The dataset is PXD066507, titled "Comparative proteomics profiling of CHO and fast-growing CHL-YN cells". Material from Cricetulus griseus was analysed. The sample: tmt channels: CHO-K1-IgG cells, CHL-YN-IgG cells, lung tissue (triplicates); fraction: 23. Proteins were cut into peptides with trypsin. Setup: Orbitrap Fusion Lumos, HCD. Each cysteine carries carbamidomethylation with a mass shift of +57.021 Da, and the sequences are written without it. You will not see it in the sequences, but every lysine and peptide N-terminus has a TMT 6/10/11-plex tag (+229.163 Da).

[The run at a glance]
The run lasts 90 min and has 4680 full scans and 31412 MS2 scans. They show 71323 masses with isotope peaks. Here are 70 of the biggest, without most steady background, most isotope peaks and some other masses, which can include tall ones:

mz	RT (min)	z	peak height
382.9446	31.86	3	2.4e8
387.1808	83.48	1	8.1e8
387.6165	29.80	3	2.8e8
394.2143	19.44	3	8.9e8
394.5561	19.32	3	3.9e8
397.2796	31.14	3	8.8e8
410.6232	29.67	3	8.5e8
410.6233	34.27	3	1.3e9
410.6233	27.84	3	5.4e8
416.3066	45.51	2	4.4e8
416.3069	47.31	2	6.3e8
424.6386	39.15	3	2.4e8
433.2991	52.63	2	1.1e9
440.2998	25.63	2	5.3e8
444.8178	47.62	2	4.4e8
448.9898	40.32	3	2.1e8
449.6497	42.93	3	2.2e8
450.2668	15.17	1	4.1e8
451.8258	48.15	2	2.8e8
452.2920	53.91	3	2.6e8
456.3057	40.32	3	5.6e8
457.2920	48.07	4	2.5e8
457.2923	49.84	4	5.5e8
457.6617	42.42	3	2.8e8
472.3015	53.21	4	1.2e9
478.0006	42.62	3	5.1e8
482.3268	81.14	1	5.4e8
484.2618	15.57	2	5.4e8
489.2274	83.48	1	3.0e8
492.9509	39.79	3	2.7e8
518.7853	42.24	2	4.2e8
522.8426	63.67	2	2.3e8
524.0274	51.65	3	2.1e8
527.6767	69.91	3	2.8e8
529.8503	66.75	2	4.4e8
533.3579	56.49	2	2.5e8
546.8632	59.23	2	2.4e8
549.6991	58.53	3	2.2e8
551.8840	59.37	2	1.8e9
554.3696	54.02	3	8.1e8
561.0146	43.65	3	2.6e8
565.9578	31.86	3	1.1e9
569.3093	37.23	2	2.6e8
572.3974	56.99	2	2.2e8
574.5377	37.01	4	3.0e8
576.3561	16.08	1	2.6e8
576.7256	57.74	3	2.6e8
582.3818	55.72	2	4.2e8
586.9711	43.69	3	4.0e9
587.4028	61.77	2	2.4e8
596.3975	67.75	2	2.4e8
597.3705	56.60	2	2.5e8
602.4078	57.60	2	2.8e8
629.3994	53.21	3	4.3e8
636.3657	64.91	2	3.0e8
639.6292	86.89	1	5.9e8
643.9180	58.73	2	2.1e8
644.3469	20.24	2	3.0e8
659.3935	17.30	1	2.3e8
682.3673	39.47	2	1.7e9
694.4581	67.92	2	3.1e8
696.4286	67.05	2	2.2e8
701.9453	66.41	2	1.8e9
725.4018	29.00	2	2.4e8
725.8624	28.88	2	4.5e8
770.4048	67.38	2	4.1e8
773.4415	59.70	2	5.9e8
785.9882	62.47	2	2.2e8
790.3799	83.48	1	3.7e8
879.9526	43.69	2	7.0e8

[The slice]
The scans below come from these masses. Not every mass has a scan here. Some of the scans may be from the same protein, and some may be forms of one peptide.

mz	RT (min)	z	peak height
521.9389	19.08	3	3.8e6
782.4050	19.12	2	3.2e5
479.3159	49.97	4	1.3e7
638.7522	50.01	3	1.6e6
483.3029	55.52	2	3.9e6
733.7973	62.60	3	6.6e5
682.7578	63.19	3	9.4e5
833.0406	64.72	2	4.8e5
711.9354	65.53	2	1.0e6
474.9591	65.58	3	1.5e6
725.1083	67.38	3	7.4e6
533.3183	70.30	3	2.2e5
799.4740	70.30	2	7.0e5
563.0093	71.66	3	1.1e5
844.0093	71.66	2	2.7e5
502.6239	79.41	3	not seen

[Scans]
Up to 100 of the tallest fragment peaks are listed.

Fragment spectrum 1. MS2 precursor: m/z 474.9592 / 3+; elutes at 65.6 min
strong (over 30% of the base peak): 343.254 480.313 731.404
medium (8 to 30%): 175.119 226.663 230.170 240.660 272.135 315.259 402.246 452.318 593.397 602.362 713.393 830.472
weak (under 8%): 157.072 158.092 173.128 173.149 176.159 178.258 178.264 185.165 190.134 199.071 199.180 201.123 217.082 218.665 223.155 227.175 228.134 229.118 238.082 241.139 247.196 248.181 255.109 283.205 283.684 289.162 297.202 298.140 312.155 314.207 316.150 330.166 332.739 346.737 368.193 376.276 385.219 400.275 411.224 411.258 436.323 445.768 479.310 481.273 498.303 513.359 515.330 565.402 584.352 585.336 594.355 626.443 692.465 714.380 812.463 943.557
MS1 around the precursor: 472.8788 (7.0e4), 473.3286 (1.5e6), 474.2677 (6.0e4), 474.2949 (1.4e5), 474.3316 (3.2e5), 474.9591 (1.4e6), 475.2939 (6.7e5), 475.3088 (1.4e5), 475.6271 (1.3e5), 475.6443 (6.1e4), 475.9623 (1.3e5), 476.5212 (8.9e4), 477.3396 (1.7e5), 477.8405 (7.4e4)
Assigned peaks:
mz,ion
158.092,y1-NH3
173.128,int. SL-CO
175.119,y1
199.071,int. ES-H2O
199.180,int. LL-CO
201.123,int. SL
217.082,int. ES
227.175,int. LL
228.134,int. LN
229.118,int. VE
230.170,whole tag
240.660,b2²⁺
272.135,y2-NH3
289.162,y2
297.202,b3²⁺
298.140,int. VES-H2O
312.155,int. ESL-H2O
314.207,int. SLL
315.259,a1
316.150,int. VES
330.166,int. ESL
343.254,b1
346.737,b4²⁺
385.219,y3-NH3
402.246,y3
411.258,b5²⁺
445.768,b6-H2O²⁺
452.318,a2
480.313,b2
498.303,y4-NH3
515.330,y4
565.402,a3
584.352,y5-H2O
585.336,y5-NH3
593.397,b3
602.362,y5
692.465,b4
713.393,y6-H2O
714.380,y6-NH3
731.404,y6
812.463,y7-H2O
830.472,y7
943.557,y8
Candidates:
#1 LHLVESLLNR (firm)

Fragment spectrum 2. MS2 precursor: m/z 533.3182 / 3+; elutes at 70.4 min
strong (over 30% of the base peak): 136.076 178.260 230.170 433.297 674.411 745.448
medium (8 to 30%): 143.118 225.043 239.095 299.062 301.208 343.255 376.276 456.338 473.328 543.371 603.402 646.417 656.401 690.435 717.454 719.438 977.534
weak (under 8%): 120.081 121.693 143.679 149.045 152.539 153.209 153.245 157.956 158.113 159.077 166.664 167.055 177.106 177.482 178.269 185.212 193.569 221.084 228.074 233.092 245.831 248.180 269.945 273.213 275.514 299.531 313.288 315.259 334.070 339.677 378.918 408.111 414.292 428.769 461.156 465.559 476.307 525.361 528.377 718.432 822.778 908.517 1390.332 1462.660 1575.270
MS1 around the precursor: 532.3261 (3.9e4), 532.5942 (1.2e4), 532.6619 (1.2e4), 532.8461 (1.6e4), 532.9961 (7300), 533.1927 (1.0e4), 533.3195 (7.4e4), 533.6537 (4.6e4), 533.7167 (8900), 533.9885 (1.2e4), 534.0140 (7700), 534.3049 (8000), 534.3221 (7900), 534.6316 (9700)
Assigned peaks:
mz,ion
136.076,Y immonium
159.077,int. SA
230.170,whole tag
315.259,a1
343.255,b1
376.276,y1
433.297,y2
456.338,b2
525.361,b3-H2O
543.371,b3
603.402,y4
646.417,a4
656.401,b4-H2O
674.411,b4
690.435,y5
717.454,a5
745.448,b5
908.517,b6
977.534,b7-H2O
Candidates:
#1 LLSMAYSAVGK (firm)

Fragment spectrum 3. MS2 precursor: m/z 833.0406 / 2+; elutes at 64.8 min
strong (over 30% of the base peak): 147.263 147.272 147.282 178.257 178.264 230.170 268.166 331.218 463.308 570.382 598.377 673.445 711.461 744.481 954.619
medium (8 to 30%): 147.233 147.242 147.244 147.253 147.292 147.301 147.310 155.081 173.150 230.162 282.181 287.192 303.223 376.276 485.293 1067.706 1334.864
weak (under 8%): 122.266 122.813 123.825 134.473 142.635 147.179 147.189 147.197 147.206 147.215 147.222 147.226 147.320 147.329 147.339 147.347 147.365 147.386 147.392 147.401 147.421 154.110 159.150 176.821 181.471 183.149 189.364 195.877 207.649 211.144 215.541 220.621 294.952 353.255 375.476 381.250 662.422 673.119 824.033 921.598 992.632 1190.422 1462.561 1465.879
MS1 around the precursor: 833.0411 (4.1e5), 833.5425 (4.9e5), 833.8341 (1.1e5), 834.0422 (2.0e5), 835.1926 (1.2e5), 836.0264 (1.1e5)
Assigned peaks:
mz,ion
155.081,int. PG
183.149,int. IP-CO
211.144,int. IP
230.170,whole tag
268.166,int. PGI
282.181,int. PLA
303.223,a1
331.218,b1
376.276,y1
381.250,int. PGII
463.308,y2
485.293,b3
570.382,a4
598.377,b4
673.445,y4
711.461,b5
744.481,y5
824.033,parent-H2O²⁺
921.598,b7
954.619,y7
992.632,b8
1067.706,y8
1334.864,y11
Candidates:
#1 TPGIIPLAPISK (firm)

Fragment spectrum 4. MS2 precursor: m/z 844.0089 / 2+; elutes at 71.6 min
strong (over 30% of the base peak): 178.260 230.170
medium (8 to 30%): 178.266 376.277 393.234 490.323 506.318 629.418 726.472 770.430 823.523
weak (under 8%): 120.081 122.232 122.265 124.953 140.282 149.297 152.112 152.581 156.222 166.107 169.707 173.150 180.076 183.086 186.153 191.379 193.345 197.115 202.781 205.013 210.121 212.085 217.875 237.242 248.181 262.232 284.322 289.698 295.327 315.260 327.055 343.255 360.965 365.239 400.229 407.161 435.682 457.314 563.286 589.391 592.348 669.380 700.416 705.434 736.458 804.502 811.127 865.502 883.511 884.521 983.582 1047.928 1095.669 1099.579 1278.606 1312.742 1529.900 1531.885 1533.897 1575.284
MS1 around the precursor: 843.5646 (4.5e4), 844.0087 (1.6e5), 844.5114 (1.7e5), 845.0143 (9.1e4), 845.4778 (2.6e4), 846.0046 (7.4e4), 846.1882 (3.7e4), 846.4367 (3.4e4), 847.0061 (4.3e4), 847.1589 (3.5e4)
Assigned peaks:
mz,ion
230.170,whole tag
365.239,a1
376.277,y1
393.234,b1
506.318,b2
592.348,y3
669.380,b3
705.434,y4
770.430,b4
804.502,y5
865.502,b5-H2O
883.511,b5
1095.669,b7
Candidates:
#1 YLYTLVITDK (firm)
Probable second peptide in the scan: IFVFEPPPGVK (2+), giving b2 490.323, b3 589.391, y4 629.418, y5 726.472, b4 736.458, y6 823.523, b10 1312.742

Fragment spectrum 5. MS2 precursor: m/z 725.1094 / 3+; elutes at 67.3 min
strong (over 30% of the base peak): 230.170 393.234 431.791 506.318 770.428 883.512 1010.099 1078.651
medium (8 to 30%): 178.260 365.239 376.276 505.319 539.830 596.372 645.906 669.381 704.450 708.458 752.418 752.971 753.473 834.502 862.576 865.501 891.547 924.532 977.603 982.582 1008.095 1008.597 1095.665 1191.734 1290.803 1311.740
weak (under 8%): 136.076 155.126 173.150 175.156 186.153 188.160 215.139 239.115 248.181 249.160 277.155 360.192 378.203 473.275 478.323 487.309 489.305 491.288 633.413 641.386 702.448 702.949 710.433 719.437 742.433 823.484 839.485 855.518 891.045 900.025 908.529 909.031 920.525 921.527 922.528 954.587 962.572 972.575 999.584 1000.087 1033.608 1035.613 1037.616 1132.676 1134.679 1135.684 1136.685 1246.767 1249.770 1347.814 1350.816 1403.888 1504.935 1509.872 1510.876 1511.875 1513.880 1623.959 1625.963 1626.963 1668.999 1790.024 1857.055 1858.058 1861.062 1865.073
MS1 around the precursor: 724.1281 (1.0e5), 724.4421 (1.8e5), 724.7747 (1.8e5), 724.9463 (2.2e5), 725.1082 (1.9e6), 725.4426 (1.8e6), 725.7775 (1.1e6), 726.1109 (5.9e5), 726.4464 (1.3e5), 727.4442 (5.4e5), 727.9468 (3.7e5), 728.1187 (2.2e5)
Compared with scan 4, the neutral mass is about 486.30 Da heavier. Recurring here: scan 4's b1, b2, b3, b4, b5, b7 and y1. Moved by the same mass: that scan's y3 to 1078.651 (y5 here), y4 to 1191.734 (y6 here), y5 to 1290.803 (y7 here).
Assigned peaks:
mz,ion
136.076,Y immonium
215.139,int. TL
230.170,whole tag
249.160,int. LY-CO
277.155,int. LY
360.192,int. LYT-H2O
365.239,a1
376.276,y1
378.203,int. LYT
393.234,b1
431.791,y3²⁺
478.323,a2
487.309,y2-H2O
489.305,y4²⁺
491.288,int. LYTL
505.319,y2
506.318,b2
539.830,y5²⁺
596.372,y6²⁺
641.386,a3
645.906,y7²⁺
669.381,b3
702.448,y8²⁺
702.949,y8²⁺ iso1
719.437,parent-NH3³⁺
742.433,a4
752.418,b4-H2O
752.971,y9²⁺
753.473,y9²⁺ iso1
770.428,b4
834.502,y10²⁺
855.518,a5
862.576,y3
865.501,b5-H2O
883.512,b5
891.045,y11²⁺
891.547,y11²⁺ iso1
954.587,a6
977.603,y4
982.582,b6
1078.651,y5
1095.665,b7
1191.734,y6
1290.803,y7
1311.740,b9
1403.888,y8
1504.935,y9
1668.999,b10
Candidates:
#1 YLYTLVITDKEK (firm)

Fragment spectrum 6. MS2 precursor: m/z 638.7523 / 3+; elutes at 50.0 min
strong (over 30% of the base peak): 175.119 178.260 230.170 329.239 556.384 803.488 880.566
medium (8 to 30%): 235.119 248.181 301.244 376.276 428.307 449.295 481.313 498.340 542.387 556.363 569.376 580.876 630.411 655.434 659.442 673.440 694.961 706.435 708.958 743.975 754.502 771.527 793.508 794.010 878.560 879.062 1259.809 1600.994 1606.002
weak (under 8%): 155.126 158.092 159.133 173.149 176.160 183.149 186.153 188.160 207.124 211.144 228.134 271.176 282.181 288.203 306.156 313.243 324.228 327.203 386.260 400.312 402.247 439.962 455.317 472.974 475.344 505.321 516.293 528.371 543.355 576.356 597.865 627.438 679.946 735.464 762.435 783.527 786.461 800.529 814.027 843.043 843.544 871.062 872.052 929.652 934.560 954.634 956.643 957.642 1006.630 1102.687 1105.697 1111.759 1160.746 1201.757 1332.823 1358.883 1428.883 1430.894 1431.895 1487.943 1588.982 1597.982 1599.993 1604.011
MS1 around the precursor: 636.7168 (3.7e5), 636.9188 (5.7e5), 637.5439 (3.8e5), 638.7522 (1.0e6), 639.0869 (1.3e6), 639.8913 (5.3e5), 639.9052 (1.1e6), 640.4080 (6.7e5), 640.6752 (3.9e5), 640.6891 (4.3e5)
Assigned peaks:
mz,ion
158.092,y1-NH3
175.119,y1
183.149,int. PL-CO
207.124,int. PH-CO
211.144,int. PL
228.134,int. VQ
230.170,whole tag
235.119,int. PH
271.176,y2-NH3
282.181,int. APL
288.203,y2
301.244,a1
306.156,int. PHA
324.228,int. PLI
327.203,int. VQV
329.239,b1
400.312,a2
402.247,y7²⁺
428.307,b2
455.317,int. KP
481.313,y4-NH3
498.340,y4
516.293,int. PHAPL
528.371,a3
556.363,b3
556.384,b6²⁺
569.376,y5
580.876,y8²⁺
627.438,a4
630.411,y9²⁺
655.434,b4
673.440,b8²⁺
679.946,y10²⁺
706.435,y6
708.958,b9²⁺
735.464,y11-NH3²⁺
743.975,y11²⁺
754.502,b5
786.461,y7-NH3
793.508,y12²⁺
794.010,y12²⁺ iso1
803.488,y7
814.027,b11²⁺
1111.759,b6
1160.746,y8
1259.809,y9
1358.883,y10
Candidates:
#1 VVQVVKPHAPLIR (firm)

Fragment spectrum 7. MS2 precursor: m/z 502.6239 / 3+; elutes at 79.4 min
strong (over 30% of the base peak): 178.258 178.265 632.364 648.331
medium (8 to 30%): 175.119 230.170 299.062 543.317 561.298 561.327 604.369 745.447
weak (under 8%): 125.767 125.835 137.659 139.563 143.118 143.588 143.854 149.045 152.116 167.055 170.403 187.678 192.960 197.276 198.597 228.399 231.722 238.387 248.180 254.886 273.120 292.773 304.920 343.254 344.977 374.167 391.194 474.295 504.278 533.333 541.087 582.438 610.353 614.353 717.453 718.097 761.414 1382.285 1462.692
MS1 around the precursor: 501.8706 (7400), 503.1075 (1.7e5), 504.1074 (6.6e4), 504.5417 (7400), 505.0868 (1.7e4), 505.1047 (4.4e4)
Assigned peaks:
mz,ion
175.119,y1
230.170,whole tag
273.120,y2-NH3
343.254,b1
374.167,y3-NH3
391.194,y3
474.295,b2
504.278,y4
533.333,a3
543.317,b3-H2O
561.298,y5
561.327,b3
604.369,a4
614.353,b4-H2O
632.364,b4
648.331,y6
717.453,a5
745.447,b5
761.414,y7
Candidates:
#1 LMSALLSGLTDR (firm)

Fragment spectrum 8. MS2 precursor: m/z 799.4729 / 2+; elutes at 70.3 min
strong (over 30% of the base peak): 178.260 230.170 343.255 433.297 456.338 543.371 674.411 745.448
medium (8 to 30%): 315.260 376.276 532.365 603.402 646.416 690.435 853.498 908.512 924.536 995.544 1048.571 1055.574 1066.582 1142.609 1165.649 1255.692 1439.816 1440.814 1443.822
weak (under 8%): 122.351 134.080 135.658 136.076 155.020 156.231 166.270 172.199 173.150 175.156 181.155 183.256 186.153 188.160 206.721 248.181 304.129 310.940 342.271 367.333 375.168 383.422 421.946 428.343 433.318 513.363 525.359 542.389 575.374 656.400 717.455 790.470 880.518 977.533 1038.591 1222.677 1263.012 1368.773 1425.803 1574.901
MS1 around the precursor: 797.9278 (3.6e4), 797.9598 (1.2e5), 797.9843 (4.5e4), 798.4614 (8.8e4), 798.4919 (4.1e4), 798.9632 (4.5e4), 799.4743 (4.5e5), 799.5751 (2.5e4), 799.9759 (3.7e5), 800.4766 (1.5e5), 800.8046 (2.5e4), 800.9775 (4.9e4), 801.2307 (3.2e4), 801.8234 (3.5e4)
Same neutral mass as scan 2, in a different charge state and at about the same time. Recurring here: that scan's b3, b4, b5, b6, y1, y2, y4 and y5.
Assigned peaks:
mz,ion
136.076,Y immonium
230.170,whole tag
315.260,a1
343.255,b1
376.276,y1
428.343,a2
433.297,y2
456.338,b2
525.359,b3-H2O
532.365,y3
543.371,b3
603.402,y4
646.416,a4
656.400,b4-H2O
674.411,b4
690.435,y5
717.455,a5
745.448,b5
790.470,parent-H2O²⁺
853.498,y6
880.518,a6
908.512,b6
924.536,y7
977.533,b7-H2O
995.544,b7
1038.591,a8
1048.571,b8-H2O
1055.574,y8
1066.582,b8
1142.609,y9
1165.649,b9
1222.677,b10
1255.692,y10
Candidates:
#1 LLSMAYSAVGK (firm)

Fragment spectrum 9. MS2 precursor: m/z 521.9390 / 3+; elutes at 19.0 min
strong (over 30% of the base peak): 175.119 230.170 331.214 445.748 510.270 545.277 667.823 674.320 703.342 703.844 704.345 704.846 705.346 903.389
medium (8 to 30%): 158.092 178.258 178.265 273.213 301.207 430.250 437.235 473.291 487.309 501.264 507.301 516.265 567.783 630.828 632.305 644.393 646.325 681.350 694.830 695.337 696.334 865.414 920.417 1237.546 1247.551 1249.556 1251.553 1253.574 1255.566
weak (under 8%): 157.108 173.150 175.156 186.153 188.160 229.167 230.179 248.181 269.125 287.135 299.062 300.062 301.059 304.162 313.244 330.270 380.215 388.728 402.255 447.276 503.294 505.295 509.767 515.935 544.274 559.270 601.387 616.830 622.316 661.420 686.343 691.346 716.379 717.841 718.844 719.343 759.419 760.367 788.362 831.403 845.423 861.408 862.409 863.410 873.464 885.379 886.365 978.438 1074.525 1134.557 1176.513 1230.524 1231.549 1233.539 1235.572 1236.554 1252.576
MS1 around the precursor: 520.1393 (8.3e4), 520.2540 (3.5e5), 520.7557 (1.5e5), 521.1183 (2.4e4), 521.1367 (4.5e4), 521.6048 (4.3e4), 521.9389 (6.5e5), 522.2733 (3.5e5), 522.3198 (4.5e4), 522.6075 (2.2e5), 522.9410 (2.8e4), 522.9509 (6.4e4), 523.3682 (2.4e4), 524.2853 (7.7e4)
Assigned peaks:
mz,ion
157.108,y1-H2O
158.092,y1-NH3
175.119,y1
230.170,whole tag
273.213,a1
287.135,y2-NH3
301.207,b1
304.162,y2
331.214,y3²⁺
380.215,y4-NH3²⁺
388.728,y4²⁺
402.255,a2
430.250,b2
437.235,y5-NH3²⁺
445.748,y5²⁺
473.291,int. DK
487.309,int. KE
501.264,y6-H2O²⁺
510.270,y6²⁺
515.935,parent-H2O³⁺
516.265,parent-NH3³⁺
545.277,b3
559.270,y7-NH3²⁺
567.783,y7²⁺
622.316,b7-NH3²⁺
630.828,b7²⁺
632.305,y8²⁺
644.393,y3-NH3
646.325,a4
661.420,y3
674.320,b4
686.343,b8-H2O²⁺
716.379,int. ENDK
759.419,y4-NH3
760.367,a5
788.362,b5
873.464,y5-NH3
885.379,b6-H2O
886.365,b6-NH3
903.389,b6
1134.557,y7
Candidates:
#1 AEDENDKER (firm)

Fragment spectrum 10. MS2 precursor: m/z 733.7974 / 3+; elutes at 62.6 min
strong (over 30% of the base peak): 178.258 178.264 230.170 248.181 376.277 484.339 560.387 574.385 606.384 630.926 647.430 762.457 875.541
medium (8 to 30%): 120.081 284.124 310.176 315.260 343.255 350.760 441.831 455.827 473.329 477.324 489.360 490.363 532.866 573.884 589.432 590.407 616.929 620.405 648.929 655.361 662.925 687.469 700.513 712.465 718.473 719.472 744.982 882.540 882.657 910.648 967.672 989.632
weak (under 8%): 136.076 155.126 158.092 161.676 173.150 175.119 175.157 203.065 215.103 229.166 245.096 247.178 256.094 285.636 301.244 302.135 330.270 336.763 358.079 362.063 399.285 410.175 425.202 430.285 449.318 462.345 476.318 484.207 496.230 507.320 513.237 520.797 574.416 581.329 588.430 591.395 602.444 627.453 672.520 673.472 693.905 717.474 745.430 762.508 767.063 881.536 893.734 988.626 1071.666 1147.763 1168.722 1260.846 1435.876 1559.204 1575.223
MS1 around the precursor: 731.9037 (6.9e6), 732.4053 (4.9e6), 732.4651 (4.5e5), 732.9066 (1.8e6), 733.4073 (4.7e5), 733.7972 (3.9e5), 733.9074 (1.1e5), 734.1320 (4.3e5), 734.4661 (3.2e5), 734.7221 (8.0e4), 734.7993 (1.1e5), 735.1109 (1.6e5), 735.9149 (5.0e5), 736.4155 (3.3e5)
Assigned peaks:
mz,ion
230.170,whole tag
315.260,a1
343.255,b1
350.760,b2²⁺
376.277,y1
399.285,b3²⁺
455.827,b4²⁺
477.324,y2
484.339,b5²⁺
532.866,b6²⁺
590.407,y3
606.384,b7²⁺
647.430,y4
662.925,b8²⁺
672.520,a2
700.513,b2
712.465,parent-CH4SO³⁺
719.472,b9²⁺
745.430,y5-NH3
762.457,y5
875.541,y6
882.657,a4
910.648,b4
967.672,b5
988.626,y7
1071.666,y8-CH4SO
1147.763,b7-CH4SO
1168.722,y9-CH4SO
1260.846,b8-CH4SO
1435.876,y12-CH4SO
Candidates:
#1 IKPLGPM(ox)LLN(deam)GLTK (firm)

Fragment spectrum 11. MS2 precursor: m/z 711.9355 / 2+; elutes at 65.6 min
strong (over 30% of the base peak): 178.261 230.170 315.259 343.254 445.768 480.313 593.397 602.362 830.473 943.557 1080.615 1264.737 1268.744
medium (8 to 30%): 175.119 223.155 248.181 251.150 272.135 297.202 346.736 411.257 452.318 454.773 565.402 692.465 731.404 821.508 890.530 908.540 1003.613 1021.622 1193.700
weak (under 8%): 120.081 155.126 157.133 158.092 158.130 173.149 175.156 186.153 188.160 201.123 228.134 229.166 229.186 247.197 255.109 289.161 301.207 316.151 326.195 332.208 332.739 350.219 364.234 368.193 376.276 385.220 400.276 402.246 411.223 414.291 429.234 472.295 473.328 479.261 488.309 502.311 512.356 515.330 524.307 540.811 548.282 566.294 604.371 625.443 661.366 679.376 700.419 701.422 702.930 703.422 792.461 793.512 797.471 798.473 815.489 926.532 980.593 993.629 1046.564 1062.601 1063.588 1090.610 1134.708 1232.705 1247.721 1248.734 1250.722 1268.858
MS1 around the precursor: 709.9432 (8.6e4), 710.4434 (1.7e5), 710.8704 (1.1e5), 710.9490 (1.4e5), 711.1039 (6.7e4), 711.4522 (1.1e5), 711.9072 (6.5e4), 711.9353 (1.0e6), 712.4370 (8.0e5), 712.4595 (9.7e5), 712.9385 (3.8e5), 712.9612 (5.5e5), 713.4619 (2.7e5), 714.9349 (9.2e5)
Same neutral mass as scan 1, at another charge and at about the same time. The peaks in common include scan 1's y1, y2, y3, y4, y5, y6, y7 and y8.
Assigned peaks:
mz,ion
158.092,y1-NH3
175.119,y1
201.123,int. SL
223.155,int. HL-CO
228.134,int. LN
230.170,whole tag
251.150,int. HL
272.135,y2-NH3
289.161,y2
315.259,a1
316.151,int. VES
343.254,b1
350.219,int. HLV
385.220,y3-NH3
402.246,y3
411.257,b5²⁺
429.234,int. LVES
445.768,b6-H2O²⁺
452.318,a2
454.773,b6²⁺
479.261,int. HLVE
480.313,b2
502.311,b7-H2O²⁺
515.330,y4
540.811,y9²⁺
565.402,a3
593.397,b3
602.362,y5
692.465,b4
702.930,parent-H2O²⁺
703.422,parent-NH3²⁺
731.404,y6
793.512,a5
821.508,b5
830.473,y7
890.530,b6-H2O
908.540,b6
926.532,y8-NH3
943.557,y8
993.629,a7
1003.613,b7-H2O
1021.622,b7
1062.601,y9-H2O
1063.588,y9-NH3
1080.615,y9
1134.708,b8
Candidates:
#1 LHLVESLLNR (firm)

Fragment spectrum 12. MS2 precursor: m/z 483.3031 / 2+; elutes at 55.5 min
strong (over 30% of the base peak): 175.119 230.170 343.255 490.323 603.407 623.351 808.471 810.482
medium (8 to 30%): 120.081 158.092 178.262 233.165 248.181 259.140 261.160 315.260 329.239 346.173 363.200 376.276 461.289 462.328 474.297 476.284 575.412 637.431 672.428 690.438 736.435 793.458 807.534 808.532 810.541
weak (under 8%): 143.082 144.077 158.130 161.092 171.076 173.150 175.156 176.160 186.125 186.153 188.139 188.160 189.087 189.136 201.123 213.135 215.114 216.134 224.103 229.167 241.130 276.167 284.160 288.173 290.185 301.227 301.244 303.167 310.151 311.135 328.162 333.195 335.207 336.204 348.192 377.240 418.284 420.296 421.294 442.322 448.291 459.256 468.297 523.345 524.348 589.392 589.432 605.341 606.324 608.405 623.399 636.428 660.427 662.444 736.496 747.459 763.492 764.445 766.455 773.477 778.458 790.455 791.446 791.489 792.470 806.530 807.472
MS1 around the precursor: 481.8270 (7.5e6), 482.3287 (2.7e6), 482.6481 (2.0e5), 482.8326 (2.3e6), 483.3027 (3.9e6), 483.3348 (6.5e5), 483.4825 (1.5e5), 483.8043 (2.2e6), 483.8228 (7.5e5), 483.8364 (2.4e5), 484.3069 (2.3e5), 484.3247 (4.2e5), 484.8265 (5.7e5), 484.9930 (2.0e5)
Assigned peaks: none made
Candidates: unknown

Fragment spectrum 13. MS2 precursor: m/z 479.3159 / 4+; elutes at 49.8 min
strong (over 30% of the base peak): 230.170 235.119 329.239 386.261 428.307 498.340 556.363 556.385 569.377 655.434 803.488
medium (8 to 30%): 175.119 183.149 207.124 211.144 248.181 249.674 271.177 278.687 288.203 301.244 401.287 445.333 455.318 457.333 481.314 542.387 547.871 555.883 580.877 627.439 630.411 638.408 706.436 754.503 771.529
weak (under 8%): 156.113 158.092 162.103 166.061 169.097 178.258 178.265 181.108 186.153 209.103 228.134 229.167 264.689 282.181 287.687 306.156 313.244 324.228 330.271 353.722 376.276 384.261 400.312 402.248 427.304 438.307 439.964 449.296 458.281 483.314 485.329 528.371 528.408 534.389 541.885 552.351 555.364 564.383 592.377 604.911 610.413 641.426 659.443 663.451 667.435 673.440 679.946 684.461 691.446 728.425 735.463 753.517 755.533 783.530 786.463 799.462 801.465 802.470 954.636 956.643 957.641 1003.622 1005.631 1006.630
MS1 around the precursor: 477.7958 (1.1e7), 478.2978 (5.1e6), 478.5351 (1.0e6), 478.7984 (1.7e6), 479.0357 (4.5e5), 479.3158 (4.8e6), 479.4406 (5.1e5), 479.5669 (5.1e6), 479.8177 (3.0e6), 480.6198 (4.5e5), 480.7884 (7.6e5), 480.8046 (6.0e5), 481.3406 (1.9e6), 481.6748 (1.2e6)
The same neutral mass as scan 6, in a different charge state and at about the same time. Recurring here: scan 6's y4, y5, y6, y7, y7²⁺, y8²⁺, y9²⁺ and y10²⁺.
Assigned peaks:
mz,ion
158.092,y1-NH3
169.097,int. AP
175.119,y1
181.108,int. HA-CO
183.149,int. PL-CO
207.124,int. PH-CO
209.103,int. HA
211.144,int. PL
228.134,int. VQ
230.170,whole tag
235.119,int. PH
249.674,y4²⁺
271.177,y2-NH3
282.181,int. APL
288.203,y2
301.244,a1
306.156,int. PHA
324.228,int. PLI
329.239,b1
353.722,y6²⁺
384.261,y3-NH3
400.312,a2
401.287,y3
402.248,y7²⁺
428.307,b2
449.296,b8³⁺
455.318,int. KP
457.333,int. VK
481.314,y4-NH3
498.340,y4
528.371,a3
547.871,b6-NH3²⁺
552.351,y5-NH3
556.363,b3
556.385,b6²⁺
569.377,y5
580.877,y8²⁺
592.377,int. KPH
604.911,b7²⁺
627.439,a4
630.411,y9²⁺
638.408,b4-NH3
655.434,b4
673.440,b8²⁺
679.946,y10²⁺
684.461,int. QVVK
691.446,int. VKPH
706.436,y6
735.463,y11-NH3²⁺
754.503,b5
786.463,y7-NH3
803.488,y7
Candidates:
#1 VVQVVKPHAPLIR (firm)

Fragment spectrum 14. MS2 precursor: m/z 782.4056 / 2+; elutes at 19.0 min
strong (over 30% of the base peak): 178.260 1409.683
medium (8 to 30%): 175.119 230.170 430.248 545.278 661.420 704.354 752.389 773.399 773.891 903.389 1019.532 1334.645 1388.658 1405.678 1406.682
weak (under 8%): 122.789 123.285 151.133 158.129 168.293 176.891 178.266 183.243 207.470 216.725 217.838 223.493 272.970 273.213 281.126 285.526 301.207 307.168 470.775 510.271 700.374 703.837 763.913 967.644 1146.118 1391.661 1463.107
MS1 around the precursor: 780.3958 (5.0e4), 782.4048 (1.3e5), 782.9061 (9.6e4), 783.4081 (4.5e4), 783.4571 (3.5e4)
Same neutral mass as scan 9, in a different charge state and at about the same time. Shared peaks include scan 9's b1, b2, b3, b6, y1, y3 and y6²⁺.
Assigned peaks:
mz,ion
175.119,y1
230.170,whole tag
273.213,a1
301.207,b1
430.248,b2
510.271,y6²⁺
545.278,b3
661.420,y3
773.399,parent-H2O²⁺
773.891,parent-NH3²⁺
903.389,b6
1019.532,y6
Candidates:
#1 AEDENDKER (good)

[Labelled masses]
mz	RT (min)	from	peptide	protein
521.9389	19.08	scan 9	AEDENDKER	Ecpas
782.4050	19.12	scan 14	AEDENDKER	Ecpas
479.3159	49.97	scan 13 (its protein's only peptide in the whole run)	VVQVVKPHAPLIR	Kgd4 (rests on one peptide)
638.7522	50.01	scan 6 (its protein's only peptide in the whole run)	VVQVVKPHAPLIR	Kgd4 (rests on one peptide)
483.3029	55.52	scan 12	unknown	-
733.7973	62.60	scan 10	IKPLGPM(ox)LLN(deam)GLTK	Ecpas
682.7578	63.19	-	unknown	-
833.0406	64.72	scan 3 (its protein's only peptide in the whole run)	TPGIIPLAPISK	Ints13 (rests on one peptide)
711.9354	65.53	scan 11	LHLVESLLNR	Ecpas
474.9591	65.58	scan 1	LHLVESLLNR	Ecpas
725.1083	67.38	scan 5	YLYTLVITDKEK	Rpl38
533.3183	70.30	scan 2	LLSMAYSAVGK	Ecpas
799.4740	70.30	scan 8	LLSMAYSAVGK	Ecpas
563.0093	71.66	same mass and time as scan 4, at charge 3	YLYTLVITDK	Rpl38
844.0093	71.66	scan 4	YLYTLVITDK	Rpl38
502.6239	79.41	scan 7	LMSALLSGLTDR	Ecpas

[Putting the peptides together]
- Scans 1, 2, 7, 8, 9, 10, 11 and 14: 5 peptides of Proteasome adapter and scaffold protein ECM29 (Ecpas, A0A9J7JAL6). These scans cover residues 391-404, 415-425, 838-847, 1401-1412 and 1677-1685 of its 1845 residues.
- Scans 4 and 5: 2 peptides of Large ribosomal subunit protein eL38 (Rpl38, A0A8C2MKH5). These scans cover residues 41-52 of its 70 residues.